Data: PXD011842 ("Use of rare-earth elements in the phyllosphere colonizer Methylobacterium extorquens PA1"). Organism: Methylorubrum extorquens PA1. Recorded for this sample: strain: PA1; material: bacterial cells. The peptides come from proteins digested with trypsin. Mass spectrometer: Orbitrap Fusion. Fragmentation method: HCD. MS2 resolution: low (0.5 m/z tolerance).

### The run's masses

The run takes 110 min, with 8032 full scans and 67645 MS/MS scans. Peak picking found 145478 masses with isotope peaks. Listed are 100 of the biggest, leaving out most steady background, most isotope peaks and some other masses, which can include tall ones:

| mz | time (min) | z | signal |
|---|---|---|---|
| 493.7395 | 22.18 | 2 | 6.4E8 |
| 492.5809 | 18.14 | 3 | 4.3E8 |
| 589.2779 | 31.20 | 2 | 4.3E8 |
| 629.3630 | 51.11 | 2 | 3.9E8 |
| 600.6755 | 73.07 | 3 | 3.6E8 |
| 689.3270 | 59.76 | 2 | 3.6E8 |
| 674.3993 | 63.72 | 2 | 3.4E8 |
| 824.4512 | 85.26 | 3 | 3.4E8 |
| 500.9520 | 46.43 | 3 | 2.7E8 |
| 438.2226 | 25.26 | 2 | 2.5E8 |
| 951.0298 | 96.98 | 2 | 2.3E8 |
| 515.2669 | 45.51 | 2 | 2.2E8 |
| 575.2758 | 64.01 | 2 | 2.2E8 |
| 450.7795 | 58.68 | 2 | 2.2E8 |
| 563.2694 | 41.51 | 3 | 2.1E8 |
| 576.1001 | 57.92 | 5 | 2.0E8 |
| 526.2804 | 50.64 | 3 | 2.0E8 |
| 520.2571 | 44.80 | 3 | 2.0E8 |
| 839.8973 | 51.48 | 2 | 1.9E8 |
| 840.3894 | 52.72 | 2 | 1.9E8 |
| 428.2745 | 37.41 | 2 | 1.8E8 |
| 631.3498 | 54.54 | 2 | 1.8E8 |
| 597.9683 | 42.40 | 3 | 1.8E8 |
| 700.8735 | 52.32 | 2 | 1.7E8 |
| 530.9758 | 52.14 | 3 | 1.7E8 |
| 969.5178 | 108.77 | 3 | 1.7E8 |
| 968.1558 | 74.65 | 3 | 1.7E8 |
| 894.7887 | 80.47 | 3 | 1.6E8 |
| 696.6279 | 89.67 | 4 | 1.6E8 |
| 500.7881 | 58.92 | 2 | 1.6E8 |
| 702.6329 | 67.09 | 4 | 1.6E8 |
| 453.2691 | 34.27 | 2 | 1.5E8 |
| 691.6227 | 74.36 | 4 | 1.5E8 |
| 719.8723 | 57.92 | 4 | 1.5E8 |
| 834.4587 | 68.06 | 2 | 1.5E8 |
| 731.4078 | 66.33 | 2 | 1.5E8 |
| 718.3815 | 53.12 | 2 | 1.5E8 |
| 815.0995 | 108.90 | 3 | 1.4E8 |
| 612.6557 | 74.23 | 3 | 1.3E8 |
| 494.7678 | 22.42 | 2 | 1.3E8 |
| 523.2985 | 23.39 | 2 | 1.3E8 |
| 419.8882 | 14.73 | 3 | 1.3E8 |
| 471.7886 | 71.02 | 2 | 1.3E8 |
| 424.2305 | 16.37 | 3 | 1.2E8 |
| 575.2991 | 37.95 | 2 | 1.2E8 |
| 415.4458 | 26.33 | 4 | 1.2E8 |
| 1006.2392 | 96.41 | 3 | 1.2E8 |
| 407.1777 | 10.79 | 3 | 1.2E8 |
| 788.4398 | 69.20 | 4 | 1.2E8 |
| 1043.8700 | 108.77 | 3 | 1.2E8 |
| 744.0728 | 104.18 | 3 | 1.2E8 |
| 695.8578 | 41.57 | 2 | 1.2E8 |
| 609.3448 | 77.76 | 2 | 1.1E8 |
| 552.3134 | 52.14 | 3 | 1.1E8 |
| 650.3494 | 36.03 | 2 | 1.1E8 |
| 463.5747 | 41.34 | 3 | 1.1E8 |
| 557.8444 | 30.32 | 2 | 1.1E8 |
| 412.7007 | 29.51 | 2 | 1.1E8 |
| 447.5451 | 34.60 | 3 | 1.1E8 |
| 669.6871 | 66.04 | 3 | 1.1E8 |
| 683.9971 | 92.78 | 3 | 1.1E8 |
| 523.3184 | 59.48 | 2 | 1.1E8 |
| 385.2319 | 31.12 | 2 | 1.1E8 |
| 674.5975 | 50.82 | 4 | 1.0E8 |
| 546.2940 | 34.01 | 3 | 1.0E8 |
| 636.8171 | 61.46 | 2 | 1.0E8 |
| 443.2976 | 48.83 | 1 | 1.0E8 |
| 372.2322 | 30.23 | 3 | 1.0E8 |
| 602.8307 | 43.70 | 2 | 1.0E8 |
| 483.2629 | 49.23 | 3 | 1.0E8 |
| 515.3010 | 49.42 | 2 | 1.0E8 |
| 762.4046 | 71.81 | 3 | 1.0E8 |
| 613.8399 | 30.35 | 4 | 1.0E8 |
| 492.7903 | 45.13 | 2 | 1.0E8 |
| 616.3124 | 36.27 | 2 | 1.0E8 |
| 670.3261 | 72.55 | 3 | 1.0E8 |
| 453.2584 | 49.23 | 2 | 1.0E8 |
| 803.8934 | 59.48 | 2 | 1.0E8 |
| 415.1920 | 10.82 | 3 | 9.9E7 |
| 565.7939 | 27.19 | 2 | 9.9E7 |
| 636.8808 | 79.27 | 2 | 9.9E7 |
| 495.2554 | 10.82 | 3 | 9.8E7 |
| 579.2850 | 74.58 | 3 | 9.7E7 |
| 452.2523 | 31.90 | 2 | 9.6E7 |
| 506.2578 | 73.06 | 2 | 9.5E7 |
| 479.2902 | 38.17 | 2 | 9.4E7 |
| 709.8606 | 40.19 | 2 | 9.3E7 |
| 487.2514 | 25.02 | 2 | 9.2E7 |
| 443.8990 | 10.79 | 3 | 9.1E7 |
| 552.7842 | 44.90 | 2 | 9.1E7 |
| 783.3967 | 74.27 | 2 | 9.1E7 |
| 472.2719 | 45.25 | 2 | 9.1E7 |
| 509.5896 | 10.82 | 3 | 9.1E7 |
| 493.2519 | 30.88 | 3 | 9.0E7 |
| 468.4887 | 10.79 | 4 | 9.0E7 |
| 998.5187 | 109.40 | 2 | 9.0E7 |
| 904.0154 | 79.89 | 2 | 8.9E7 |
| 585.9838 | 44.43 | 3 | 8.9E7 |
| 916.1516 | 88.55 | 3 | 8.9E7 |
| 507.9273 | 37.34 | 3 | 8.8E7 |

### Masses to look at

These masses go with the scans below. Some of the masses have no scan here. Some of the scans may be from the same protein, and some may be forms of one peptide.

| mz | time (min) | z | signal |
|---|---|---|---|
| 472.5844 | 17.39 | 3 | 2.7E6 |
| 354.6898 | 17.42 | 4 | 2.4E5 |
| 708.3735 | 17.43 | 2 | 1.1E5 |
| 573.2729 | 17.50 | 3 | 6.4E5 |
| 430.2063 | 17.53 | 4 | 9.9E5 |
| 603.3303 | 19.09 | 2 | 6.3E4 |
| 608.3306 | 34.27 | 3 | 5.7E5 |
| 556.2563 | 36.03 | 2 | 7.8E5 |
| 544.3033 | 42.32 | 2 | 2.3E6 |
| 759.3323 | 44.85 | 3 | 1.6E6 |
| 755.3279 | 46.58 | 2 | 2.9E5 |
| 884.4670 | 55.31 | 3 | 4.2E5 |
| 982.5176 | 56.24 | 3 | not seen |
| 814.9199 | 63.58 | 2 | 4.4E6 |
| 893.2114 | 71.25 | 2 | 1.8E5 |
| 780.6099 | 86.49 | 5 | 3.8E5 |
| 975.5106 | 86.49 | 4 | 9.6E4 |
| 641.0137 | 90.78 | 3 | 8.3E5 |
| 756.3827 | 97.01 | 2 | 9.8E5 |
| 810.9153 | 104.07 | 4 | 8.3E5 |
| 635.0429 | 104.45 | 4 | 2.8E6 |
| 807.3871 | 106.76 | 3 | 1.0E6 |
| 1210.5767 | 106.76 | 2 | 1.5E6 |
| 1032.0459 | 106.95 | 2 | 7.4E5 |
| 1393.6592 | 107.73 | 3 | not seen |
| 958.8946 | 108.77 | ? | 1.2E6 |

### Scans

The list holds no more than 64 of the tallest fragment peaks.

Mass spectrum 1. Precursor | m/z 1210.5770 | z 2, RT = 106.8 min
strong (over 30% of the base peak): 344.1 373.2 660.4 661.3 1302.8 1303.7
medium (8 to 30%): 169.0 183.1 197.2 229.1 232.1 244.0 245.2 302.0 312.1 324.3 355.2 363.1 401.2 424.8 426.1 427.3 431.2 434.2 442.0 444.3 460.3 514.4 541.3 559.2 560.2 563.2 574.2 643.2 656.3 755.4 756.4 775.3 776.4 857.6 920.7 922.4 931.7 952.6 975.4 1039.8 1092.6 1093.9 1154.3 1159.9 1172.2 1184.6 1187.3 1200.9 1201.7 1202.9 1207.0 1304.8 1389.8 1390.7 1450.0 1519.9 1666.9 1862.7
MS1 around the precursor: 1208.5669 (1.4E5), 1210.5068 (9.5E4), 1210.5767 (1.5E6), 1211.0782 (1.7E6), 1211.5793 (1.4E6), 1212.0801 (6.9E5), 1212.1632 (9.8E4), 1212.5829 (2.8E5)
Sequence: AGDEVSPVFESPLGLFDPEAMGR (confidence 99%)
Matched peaks:
mz,ion
232.1,y2
363.1,y3
434.2,y4
563.2,y5
660.4,y6
775.3,y7
922.4,y8
1092.6,y10
1302.8,y12
1389.8,y13
931.7,y17++
244.0,b3
373.2,b4
559.2,b6
656.3,b7
755.4,b8
355.2,b4-H2O
541.3,b6-H2O
444.3,a5
1201.7,prec-H2O++
661.3,y6 isotope
1390.7,y13 isotope

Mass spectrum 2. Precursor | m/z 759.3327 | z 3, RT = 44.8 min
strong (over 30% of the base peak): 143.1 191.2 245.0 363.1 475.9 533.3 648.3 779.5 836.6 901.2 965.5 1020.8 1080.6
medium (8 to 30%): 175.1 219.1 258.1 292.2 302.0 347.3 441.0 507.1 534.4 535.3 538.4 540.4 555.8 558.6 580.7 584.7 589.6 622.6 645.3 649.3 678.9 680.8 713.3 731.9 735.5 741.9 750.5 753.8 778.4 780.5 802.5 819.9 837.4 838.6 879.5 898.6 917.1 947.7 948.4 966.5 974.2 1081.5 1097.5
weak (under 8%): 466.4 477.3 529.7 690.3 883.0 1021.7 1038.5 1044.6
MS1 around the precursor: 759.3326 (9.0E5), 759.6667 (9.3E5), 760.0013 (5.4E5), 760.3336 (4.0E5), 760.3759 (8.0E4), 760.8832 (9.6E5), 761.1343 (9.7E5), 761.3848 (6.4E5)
Sequence: SMQEYKDTGGVDEGMDGISTR (confidence 99%)
Matched peaks:
mz,ion
175.1,y1
363.1,y3
533.3,y5
648.3,y6
779.5,y7
836.6,y8
1080.6,y10
219.1,b2
347.3,b3
1097.5,b10
191.2,a2
475.9,b4 or y4
901.2,y17++ or b17++
948.4,y9-NH3 or b18-H2O++
965.5,y9 or y18++
534.4,y5 isotope
649.3,y6 isotope
780.5,y7 isotope
837.4,y8 isotope
1081.5,y10 isotope

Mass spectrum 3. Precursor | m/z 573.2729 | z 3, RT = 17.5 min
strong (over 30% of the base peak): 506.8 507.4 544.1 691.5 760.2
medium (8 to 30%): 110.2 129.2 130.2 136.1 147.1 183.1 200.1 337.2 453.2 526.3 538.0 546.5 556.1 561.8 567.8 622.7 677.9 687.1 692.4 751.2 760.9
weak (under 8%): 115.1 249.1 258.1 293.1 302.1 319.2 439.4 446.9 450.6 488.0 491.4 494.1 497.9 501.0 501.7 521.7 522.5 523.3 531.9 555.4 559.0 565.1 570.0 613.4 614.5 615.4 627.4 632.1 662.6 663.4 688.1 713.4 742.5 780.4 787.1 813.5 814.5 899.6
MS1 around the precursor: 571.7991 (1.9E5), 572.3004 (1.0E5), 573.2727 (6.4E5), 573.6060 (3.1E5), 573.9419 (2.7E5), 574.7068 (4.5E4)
Sequence: AQHGGRNPSWTSYEK (confidence 99%)
Matched peaks:
mz,ion
147.1,y1
439.4,y3
526.3,y4
627.4,y5
813.5,y6
556.1,y9++
691.5,y12++
760.2,y13++
200.1,b2
337.2,b3
453.2,b9++
546.5,b10++
129.2,y1-H2O
183.1,b2-NH3
319.2,b3-H2O
110.2,imm H
136.1,imm Y

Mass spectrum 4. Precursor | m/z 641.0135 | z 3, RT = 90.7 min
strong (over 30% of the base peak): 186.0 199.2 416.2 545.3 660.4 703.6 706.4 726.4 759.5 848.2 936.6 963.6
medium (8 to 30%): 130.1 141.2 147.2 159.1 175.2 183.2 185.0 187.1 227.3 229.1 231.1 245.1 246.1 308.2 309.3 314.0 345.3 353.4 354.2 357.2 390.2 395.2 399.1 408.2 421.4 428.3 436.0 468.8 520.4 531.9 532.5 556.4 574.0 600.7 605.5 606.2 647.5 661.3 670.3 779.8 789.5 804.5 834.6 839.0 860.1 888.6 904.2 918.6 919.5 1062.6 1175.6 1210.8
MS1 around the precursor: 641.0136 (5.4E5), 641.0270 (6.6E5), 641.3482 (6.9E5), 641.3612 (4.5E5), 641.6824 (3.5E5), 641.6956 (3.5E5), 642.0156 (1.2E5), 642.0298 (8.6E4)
Sequence: ANQGVLEFVEMFKAPIK (confidence 99%)
Matched peaks:
mz,ion
147.2,y1
357.2,y3
428.3,y4
556.4,y5
703.6,y6
834.6,y7
963.6,y8
1062.6,y9
531.9,y9++
605.5,y10++
670.3,y11++
726.4,y12++
804.5,y14++
186.0,b2
130.1,y1-NH3
354.2,b4-NH3
421.4,b8-H2O++

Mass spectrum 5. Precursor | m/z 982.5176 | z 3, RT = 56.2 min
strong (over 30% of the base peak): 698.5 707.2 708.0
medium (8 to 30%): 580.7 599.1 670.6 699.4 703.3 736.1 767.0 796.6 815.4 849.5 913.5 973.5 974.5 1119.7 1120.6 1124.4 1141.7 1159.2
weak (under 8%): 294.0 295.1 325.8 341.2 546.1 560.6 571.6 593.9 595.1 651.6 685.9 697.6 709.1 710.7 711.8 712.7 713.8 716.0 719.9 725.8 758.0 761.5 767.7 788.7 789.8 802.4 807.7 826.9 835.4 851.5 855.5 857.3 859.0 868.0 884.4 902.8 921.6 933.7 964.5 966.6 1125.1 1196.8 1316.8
Sequence: no peptide assigned

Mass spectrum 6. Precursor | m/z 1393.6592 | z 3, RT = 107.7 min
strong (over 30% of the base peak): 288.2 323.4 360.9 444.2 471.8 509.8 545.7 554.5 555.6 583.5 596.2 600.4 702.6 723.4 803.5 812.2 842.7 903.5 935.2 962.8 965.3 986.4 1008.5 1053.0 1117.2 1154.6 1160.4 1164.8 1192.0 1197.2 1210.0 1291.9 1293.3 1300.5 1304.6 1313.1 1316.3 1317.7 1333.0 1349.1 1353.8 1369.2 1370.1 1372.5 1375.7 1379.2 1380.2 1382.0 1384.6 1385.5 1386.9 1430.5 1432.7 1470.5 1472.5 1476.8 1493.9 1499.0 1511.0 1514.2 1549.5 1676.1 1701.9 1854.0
Sequence: unknown

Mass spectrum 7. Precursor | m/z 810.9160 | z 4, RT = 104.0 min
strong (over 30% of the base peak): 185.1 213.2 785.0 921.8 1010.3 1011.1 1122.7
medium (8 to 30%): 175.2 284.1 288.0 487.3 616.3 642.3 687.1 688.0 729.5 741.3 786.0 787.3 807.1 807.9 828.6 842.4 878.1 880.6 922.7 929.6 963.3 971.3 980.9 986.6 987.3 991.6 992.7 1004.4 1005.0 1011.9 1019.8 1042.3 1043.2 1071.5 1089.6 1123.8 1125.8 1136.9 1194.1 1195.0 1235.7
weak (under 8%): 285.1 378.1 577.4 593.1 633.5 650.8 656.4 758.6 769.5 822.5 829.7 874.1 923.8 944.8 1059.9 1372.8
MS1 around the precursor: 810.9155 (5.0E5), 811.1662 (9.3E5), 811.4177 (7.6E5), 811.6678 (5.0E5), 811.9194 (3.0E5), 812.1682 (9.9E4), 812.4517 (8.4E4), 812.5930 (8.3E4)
Sequence: VLAATFNHDTTEVSADPVHLMYVLEQAIR (confidence 99%)
Matched peaks:
mz,ion
175.2,y1
288.0,y2
487.3,y4
616.3,y5
729.5,y6
828.6,y7
991.6,y8
1122.7,y9
1235.7,y10
1372.8,y11
687.1,y11++
785.0,y13++
878.1,y15++
921.8,y16++
971.3,y17++
1136.9,y20++
1194.1,y21++
986.6,y26+++
1010.3,y27+++
213.2,b2
284.1,b3
650.8,b12++
1059.9,b20++
1125.8,b21++
185.1,a2
842.4,y14++ or y22+++
829.7,y7 isotope
992.7,y8 isotope
1123.8,y9 isotope

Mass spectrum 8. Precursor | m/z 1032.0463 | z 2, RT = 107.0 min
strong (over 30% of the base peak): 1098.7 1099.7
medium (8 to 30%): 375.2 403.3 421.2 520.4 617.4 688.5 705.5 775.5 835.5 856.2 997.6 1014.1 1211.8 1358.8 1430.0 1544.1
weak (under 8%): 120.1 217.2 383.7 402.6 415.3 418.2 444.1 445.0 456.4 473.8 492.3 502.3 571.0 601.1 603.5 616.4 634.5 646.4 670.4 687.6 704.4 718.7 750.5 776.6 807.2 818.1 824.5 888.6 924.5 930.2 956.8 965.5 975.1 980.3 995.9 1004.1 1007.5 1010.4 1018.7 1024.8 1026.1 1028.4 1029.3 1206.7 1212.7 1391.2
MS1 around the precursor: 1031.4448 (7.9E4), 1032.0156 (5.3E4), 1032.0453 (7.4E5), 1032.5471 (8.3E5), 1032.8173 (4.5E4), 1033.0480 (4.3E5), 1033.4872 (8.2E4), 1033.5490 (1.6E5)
Sequence: SEFGVNAFLPLLGDEVSLR (confidence 99%)
Matched peaks:
mz,ion
375.2,y3
603.5,y5
718.7,y6
775.5,y7
888.6,y8
1098.7,y10
1211.8,y11
1358.8,y12
1430.0,y13
1544.1,y14
217.2,b2
421.2,b4
520.4,b5
634.5,b6
705.5,b7
965.5,b9
456.4,y4-H2O
403.3,b4-H2O
502.3,b5-H2O
616.4,b6-H2O
617.4,b6-NH3
687.6,b7-H2O
688.5,b7-NH3
835.5,b8-NH3
492.3,a5
824.5,a8
120.1,imm F
776.6,y7 isotope
1099.7,y10 isotope
1212.7,y11 isotope

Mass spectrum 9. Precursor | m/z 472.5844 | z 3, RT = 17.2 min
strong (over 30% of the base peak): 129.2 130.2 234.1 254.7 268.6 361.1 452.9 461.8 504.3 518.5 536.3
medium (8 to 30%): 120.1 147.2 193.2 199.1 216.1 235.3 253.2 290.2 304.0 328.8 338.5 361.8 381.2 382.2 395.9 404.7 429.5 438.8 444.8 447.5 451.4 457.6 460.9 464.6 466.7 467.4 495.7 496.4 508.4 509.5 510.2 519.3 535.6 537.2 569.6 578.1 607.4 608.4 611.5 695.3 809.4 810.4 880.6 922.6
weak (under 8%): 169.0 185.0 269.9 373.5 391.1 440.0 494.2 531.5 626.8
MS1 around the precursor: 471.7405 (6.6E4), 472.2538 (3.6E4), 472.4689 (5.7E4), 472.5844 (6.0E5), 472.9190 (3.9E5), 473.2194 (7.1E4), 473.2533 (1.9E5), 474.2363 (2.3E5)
Sequence: LREHANSNLFSK (confidence 99%)
Matched peaks:
mz,ion
147.2,y1
234.1,y2
381.2,y3
494.2,y4
608.4,y5
695.3,y6
809.4,y7
880.6,y8
536.3,b4
268.6,b4++
607.4,b5
361.1,b6++
404.7,b7++
922.6,b8
461.8,b8++
518.5,b9++
129.2,y1-H2O
253.2,b2-NH3
395.9,b7-H2O++
452.9,b8-H2O++
509.5,y9++ or b9-H2O++
466.7,prec-H2O+++
120.1,imm F

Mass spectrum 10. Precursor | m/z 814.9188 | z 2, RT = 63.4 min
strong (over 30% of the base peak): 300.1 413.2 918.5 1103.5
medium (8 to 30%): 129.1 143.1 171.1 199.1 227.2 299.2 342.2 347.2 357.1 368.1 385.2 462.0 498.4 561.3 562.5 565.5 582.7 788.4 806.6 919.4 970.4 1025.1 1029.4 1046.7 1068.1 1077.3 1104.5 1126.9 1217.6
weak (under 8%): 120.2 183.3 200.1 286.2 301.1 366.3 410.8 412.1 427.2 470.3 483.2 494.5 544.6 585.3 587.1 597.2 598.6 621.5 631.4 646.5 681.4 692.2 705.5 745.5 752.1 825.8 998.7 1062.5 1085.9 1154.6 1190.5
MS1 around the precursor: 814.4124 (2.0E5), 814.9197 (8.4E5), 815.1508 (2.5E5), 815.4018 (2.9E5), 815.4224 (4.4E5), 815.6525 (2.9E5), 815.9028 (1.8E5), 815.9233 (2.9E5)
Sequence: ILDAIGQPEMVDTAR (confidence 99%)
Matched peaks:
mz,ion
347.2,y3
462.0,y4
561.3,y5
692.2,y6
918.5,y8
1103.5,y10
227.2,b2
342.2,b3
413.2,b4
1029.4,y9-NH3
565.5,b6-H2O
199.1,a2
385.2,a4
498.4,a5
1104.5,y10 isotope

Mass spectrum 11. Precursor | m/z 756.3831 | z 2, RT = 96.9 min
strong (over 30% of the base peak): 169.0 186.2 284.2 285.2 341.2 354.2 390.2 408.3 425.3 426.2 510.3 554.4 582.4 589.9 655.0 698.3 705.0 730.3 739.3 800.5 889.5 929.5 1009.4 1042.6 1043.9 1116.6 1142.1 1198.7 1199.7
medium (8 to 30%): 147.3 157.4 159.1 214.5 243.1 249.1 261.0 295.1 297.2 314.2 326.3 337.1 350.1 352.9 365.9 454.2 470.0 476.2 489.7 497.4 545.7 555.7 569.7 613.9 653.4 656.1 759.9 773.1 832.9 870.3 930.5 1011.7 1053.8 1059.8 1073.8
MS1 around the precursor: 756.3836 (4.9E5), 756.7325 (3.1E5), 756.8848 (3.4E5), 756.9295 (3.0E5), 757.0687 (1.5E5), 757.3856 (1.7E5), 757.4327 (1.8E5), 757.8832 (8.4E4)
Compared with scan 4, the neutral mass is about 409.27 Da lighter. Recurring here: scan 4's b2 and y1. Shifted by that mass: scan 4's y7 to 425.3 (y3 here), y8 to 554.4 (y4 here), y9 to 653.4 (y5 here).
Sequence: ANQGVLEFVEMFK (confidence 99%)
Matched peaks:
mz,ion
147.3,y1
425.3,y3
554.4,y4
653.4,y5
800.5,y6
929.5,y7
1042.6,y8
1198.7,y10
186.2,b2
314.2,b3
297.2,b3-NH3
354.2,b4-NH3
930.5,y7 isotope
1199.7,y10 isotope

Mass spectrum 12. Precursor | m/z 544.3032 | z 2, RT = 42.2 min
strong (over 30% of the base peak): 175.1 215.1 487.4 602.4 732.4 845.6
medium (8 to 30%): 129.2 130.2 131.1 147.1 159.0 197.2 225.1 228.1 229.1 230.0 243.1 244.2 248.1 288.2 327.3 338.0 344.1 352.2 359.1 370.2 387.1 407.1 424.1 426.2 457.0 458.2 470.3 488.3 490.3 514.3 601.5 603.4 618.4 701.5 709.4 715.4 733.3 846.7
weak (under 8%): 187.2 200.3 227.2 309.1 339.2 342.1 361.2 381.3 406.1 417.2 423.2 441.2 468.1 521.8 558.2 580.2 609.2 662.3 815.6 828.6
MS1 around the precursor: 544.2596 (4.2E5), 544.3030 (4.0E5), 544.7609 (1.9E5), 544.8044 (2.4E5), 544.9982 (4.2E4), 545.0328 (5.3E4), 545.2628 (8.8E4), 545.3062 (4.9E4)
Sequence: ELLNQELTK (confidence 99%)
Matched peaks:
mz,ion
147.1,y1
248.1,y2
361.2,y3
490.3,y4
618.4,y5
732.4,y6
845.6,y7
423.2,y7++
243.1,b2
470.3,b4
715.4,y6-NH3
225.1,b2-H2O
709.4,b6-H2O
215.1,a2
733.3,y6 isotope
846.7,y7 isotope

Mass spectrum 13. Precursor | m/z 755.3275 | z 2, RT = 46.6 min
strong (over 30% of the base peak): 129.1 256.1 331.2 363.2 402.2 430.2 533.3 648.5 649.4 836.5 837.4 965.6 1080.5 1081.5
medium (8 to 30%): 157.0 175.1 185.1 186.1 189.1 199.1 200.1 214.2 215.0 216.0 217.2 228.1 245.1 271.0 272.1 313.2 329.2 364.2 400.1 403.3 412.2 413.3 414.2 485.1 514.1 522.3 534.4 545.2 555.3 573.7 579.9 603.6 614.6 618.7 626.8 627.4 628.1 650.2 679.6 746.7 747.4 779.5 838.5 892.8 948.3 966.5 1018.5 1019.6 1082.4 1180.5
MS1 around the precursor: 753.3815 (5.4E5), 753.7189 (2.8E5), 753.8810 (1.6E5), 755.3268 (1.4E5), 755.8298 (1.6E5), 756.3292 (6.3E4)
Relative to scan 2, this peptide measures about 766.34 Da lighter. Shared peaks include scan 2's y1, y3, y5, y6, y7, y8 and y10. Moved by the same mass: that scan's b10 to 331.2 (b4 here).
Sequence: DTGGVDEGMDGISTR (confidence 99%)
Matched peaks:
mz,ion
175.1,y1
363.2,y3
533.3,y5
648.5,y6
779.5,y7
836.5,y8
965.6,y9
1080.5,y10
217.2,b2
331.2,b4
430.2,b5
545.2,b6
199.1,b2-H2O
256.1,b3-H2O
313.2,b4-H2O
412.2,b5-H2O
189.1,a2
402.2,a5
364.2,y3 isotope
966.5,y9 isotope

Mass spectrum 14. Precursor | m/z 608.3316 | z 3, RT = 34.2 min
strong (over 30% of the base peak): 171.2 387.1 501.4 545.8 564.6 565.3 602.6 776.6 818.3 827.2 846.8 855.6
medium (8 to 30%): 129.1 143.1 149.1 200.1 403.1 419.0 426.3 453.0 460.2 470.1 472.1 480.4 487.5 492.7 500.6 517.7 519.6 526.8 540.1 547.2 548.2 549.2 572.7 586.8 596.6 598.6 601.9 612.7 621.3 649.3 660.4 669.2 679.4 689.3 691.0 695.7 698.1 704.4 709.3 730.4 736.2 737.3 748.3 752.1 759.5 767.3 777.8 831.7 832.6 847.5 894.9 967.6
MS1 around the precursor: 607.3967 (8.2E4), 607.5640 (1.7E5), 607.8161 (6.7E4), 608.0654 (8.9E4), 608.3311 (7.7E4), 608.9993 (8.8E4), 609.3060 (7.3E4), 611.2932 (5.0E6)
Sequence: IGTGSANGLNDKLNAHLK (confidence 99%)
Matched peaks:
mz,ion
526.8,y9++
704.4,y13++
748.3,y14++
776.6,y15++
827.2,y16++
855.6,y17++
171.2,b2
621.3,b13++
129.1,y1-H2O
143.1,a2
565.3,b12++ or y5-NH3
669.2,y12++ or b14-H2O++
602.6,prec-H2O+++

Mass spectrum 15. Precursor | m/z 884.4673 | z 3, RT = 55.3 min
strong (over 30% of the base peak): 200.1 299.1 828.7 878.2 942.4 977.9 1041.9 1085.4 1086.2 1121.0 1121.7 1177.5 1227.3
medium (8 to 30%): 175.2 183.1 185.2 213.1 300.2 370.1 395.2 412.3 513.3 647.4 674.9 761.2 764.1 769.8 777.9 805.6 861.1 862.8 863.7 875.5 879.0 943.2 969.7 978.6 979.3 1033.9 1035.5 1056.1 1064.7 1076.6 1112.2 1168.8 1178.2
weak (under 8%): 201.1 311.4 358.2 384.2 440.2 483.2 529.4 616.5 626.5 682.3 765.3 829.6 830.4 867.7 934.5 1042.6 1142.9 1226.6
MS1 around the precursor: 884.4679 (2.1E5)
Sequence: AQVIASQAQVQANEVALNGVREEAR (confidence 90%)
Matched peaks:
mz,ion
175.2,y1
828.7,y15++
878.2,y16++
942.4,y17++
977.9,y18++
1041.9,y19++
1085.4,y20++
1121.0,y21++
1177.5,y22++
1226.6,y23++
861.1,y24+++
200.1,b2
299.1,b3
412.3,b4
483.2,b5
769.8,b15++
358.2,y3-NH3
183.1,b2-NH3
395.2,b4-NH3
978.6,b10-H2O
384.2,a4

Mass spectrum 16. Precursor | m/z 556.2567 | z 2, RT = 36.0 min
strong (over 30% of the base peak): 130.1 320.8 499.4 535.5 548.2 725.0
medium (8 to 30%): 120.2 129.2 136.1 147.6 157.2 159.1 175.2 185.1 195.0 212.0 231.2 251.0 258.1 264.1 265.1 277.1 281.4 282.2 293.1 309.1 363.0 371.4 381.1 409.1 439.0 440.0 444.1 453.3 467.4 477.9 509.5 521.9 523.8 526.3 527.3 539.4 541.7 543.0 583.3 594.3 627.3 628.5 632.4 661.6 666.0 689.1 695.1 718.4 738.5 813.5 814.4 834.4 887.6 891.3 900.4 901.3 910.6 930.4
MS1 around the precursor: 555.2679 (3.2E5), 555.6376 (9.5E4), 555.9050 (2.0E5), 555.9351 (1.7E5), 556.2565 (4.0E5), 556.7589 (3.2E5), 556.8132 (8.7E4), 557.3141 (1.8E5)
Against scan 3, this peptide measures about 606.30 Da lighter. The peaks in common include scan 3's y4, y5 and y6.
Sequence: NPSWTSYEK (confidence 99%)
Matched peaks:
mz,ion
526.3,y4
627.3,y5
813.5,y6
900.4,y7
499.4,y8++
212.0,b2
129.2,y1-H2O
195.0,b2-NH3
282.2,b3-NH3
548.2,prec-NH3++
136.1,imm Y
159.1,imm W
814.4,y6 isotope

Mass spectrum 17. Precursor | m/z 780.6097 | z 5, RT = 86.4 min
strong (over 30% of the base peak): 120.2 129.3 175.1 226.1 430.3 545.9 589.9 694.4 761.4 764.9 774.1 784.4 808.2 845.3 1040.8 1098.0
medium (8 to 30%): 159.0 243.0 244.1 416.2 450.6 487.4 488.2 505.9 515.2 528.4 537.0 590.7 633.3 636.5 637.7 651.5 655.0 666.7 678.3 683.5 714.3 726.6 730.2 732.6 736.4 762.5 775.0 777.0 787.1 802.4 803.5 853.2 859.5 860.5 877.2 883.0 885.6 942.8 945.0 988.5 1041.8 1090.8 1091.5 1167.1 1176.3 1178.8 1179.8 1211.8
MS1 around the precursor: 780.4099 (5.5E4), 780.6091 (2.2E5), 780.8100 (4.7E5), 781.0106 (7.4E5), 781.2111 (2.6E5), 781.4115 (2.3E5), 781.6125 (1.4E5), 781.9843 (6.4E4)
Sequence: GVSKPVSFDATFNQAGVNPVDKIYSVGFDGWTVIKR (confidence 99%)
Matched peaks:
mz,ion
175.1,y1
416.2,y3
515.2,y4
859.5,y7
430.3,y7++
1178.8,y10
589.9,y10++
942.8,y16++
1040.8,y18++
694.4,y18+++
1098.0,y19++
808.2,y22+++
244.1,b3
988.5,b10
129.3,a2
784.4,y21+++ or b8-H2O
802.4,b8 or y6
777.0,prec-H2O^5
120.2,imm F
159.0,imm W

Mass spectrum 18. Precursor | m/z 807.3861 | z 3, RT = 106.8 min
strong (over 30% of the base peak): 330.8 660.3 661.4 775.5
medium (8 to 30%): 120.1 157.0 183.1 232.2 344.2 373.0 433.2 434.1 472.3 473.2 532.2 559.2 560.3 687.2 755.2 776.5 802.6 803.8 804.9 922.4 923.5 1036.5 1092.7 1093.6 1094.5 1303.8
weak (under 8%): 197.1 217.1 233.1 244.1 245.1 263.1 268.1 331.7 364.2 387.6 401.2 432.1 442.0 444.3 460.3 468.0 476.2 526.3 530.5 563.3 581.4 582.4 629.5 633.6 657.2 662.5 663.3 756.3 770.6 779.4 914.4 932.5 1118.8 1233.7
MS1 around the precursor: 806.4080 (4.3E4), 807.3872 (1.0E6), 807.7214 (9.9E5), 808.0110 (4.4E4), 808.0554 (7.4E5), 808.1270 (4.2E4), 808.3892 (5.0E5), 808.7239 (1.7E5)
The same neutral mass as scan 1, in a different charge state and at about the same time. Recurring here: scan 1's b8, y2, y4, y5, y6, y7, y8 and y10.
Sequence: AGDEVSPVFESPLGLFDPEAMGR (confidence 99%)
Matched peaks:
mz,ion
232.2,y2
434.1,y4
563.3,y5
660.3,y6
330.8,y6++
775.5,y7
922.4,y8
1092.7,y10
244.1,b3
373.0,b4
472.3,b5
559.2,b6
755.2,b8
157.0,y1-H2O
444.3,a5
120.1,imm F
661.4,y6 isotope
776.5,y7 isotope

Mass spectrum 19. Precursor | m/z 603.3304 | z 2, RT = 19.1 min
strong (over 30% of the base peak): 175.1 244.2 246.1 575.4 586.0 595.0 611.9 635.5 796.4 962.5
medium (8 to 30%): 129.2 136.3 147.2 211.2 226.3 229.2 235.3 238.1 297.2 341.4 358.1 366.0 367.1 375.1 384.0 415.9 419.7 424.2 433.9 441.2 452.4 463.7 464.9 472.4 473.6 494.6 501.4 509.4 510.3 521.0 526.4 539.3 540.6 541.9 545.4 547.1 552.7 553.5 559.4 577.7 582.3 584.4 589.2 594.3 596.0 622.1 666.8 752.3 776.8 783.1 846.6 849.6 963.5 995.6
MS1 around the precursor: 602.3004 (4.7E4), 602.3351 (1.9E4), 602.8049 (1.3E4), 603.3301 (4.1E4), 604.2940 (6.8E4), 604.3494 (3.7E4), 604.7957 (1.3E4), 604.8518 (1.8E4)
Sequence: LPGAAPDKPDPK (confidence 99%)
Matched peaks:
mz,ion
147.2,y1
244.2,y2
584.4,y5
796.4,y7
995.6,y10
211.2,b2
962.5,b10
129.2,y1-H2O
963.5,b10 isotope

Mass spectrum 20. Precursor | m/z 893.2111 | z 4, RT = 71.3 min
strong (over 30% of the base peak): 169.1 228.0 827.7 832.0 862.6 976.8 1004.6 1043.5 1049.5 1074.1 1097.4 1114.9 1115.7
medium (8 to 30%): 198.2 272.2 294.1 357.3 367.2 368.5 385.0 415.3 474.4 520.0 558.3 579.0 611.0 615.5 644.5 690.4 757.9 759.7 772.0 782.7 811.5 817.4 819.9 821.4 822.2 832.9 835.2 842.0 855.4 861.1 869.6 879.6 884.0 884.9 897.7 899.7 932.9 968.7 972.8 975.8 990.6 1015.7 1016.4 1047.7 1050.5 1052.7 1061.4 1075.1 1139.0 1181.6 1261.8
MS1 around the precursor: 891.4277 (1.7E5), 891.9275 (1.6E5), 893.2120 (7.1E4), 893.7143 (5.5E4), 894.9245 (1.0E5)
Sequence: none found

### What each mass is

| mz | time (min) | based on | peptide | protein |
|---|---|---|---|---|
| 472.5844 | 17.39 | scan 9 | LREHANSNLFSK | PrkA family serine protein kinase (A0A1S1P685) |
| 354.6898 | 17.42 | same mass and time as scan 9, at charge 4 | LREHANSNLFSK | PrkA family serine protein kinase (A0A1S1P685) |
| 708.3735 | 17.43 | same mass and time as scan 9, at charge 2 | LREHANSNLFSK | PrkA family serine protein kinase (A0A1S1P685) |
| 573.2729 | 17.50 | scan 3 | AQHGGRNPSWTSYEK | PrkA family serine protein kinase (A0A1S1P685) |
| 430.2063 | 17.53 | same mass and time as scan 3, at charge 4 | AQHGGRNPSWTSYEK | PrkA family serine protein kinase (A0A1S1P685) |
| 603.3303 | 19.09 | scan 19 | LPGAAPDKPDPK | Small secreted protein (A0A2N9ANH7) |
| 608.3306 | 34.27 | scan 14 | IGTGSANGLNDKLNAHLK | YceI family protein (A0AAX3WHC0) |
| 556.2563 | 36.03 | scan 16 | NPSWTSYEK | PrkA family serine protein kinase (A0A1S1P685) |
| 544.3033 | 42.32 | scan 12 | ELLNQELTK | PrkA family serine protein kinase (A0A1S1P685) |
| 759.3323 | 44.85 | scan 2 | SMQEYKDTGGVDEGMDGISTR | PrkA family serine protein kinase (A0A1S1P685) |
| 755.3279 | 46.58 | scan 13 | DTGGVDEGMDGISTR | PrkA family serine protein kinase (A0A1S1P685) |
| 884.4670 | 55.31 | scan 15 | AQVIASQAQVQANEVALNGVREEAR | TolC family outer membrane protein (A0AAX3WGI4) |
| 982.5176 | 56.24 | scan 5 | unlabelled | - |
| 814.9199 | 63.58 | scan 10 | ILDAIGQPEMVDTAR | PrkA family serine protein kinase (A0A1S1P685) |
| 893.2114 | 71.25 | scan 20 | unlabelled | - |
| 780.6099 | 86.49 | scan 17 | GVSKPVSFDATFNQAGVNPVDKIYSVGFDGWTVIKR | YceI family protein (A0AAX3WHC0) |
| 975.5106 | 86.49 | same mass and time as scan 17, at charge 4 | GVSKPVSFDATFNQAGVNPVDKIYSVGFDGWTVIKR | YceI family protein (A0AAX3WHC0) |
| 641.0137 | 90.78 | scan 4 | ANQGVLEFVEMFKAPIK | PrkA family serine protein kinase (A0A1S1P685) |
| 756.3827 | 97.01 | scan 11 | ANQGVLEFVEMFK | PrkA family serine protein kinase (A0A1S1P685) |
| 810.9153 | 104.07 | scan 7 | VLAATFNHDTTEVSADPVHLMYVLEQAIR | PrkA family serine protein kinase (A0A1S1P685) |
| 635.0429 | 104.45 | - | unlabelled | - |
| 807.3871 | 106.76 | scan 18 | AGDEVSPVFESPLGLFDPEAMGR | PrkA family serine protein kinase (A0A1S1P685) |
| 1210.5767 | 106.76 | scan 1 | AGDEVSPVFESPLGLFDPEAMGR | PrkA family serine protein kinase (A0A1S1P685) |
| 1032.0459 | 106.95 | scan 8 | SEFGVNAFLPLLGDEVSLR | YceI family protein (A0AAX3WHC0) |
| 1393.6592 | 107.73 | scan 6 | unlabelled | - |
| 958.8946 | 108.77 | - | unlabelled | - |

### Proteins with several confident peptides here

- Scans 1, 2, 3, 4, 7, 9, 10, 11, 12, 13, 16 and 18: 11 peptides of PrkA family serine protein kinase (BK022_07615, A0A1S1P685, Methylorubrum extorquens). These scans cover residues 48-62, 143-165, 260-276, 379-390, 408-428, 433-461, 537-545 and 571-585 of its 650 residues.
- Scans 8, 14 and 17: 3 peptides of YceI family protein (KEC54_04830, A0AAX3WHC0, Methylorubrum extorquens). These scans cover residues 96-113 and 151-205 of its 213 residues.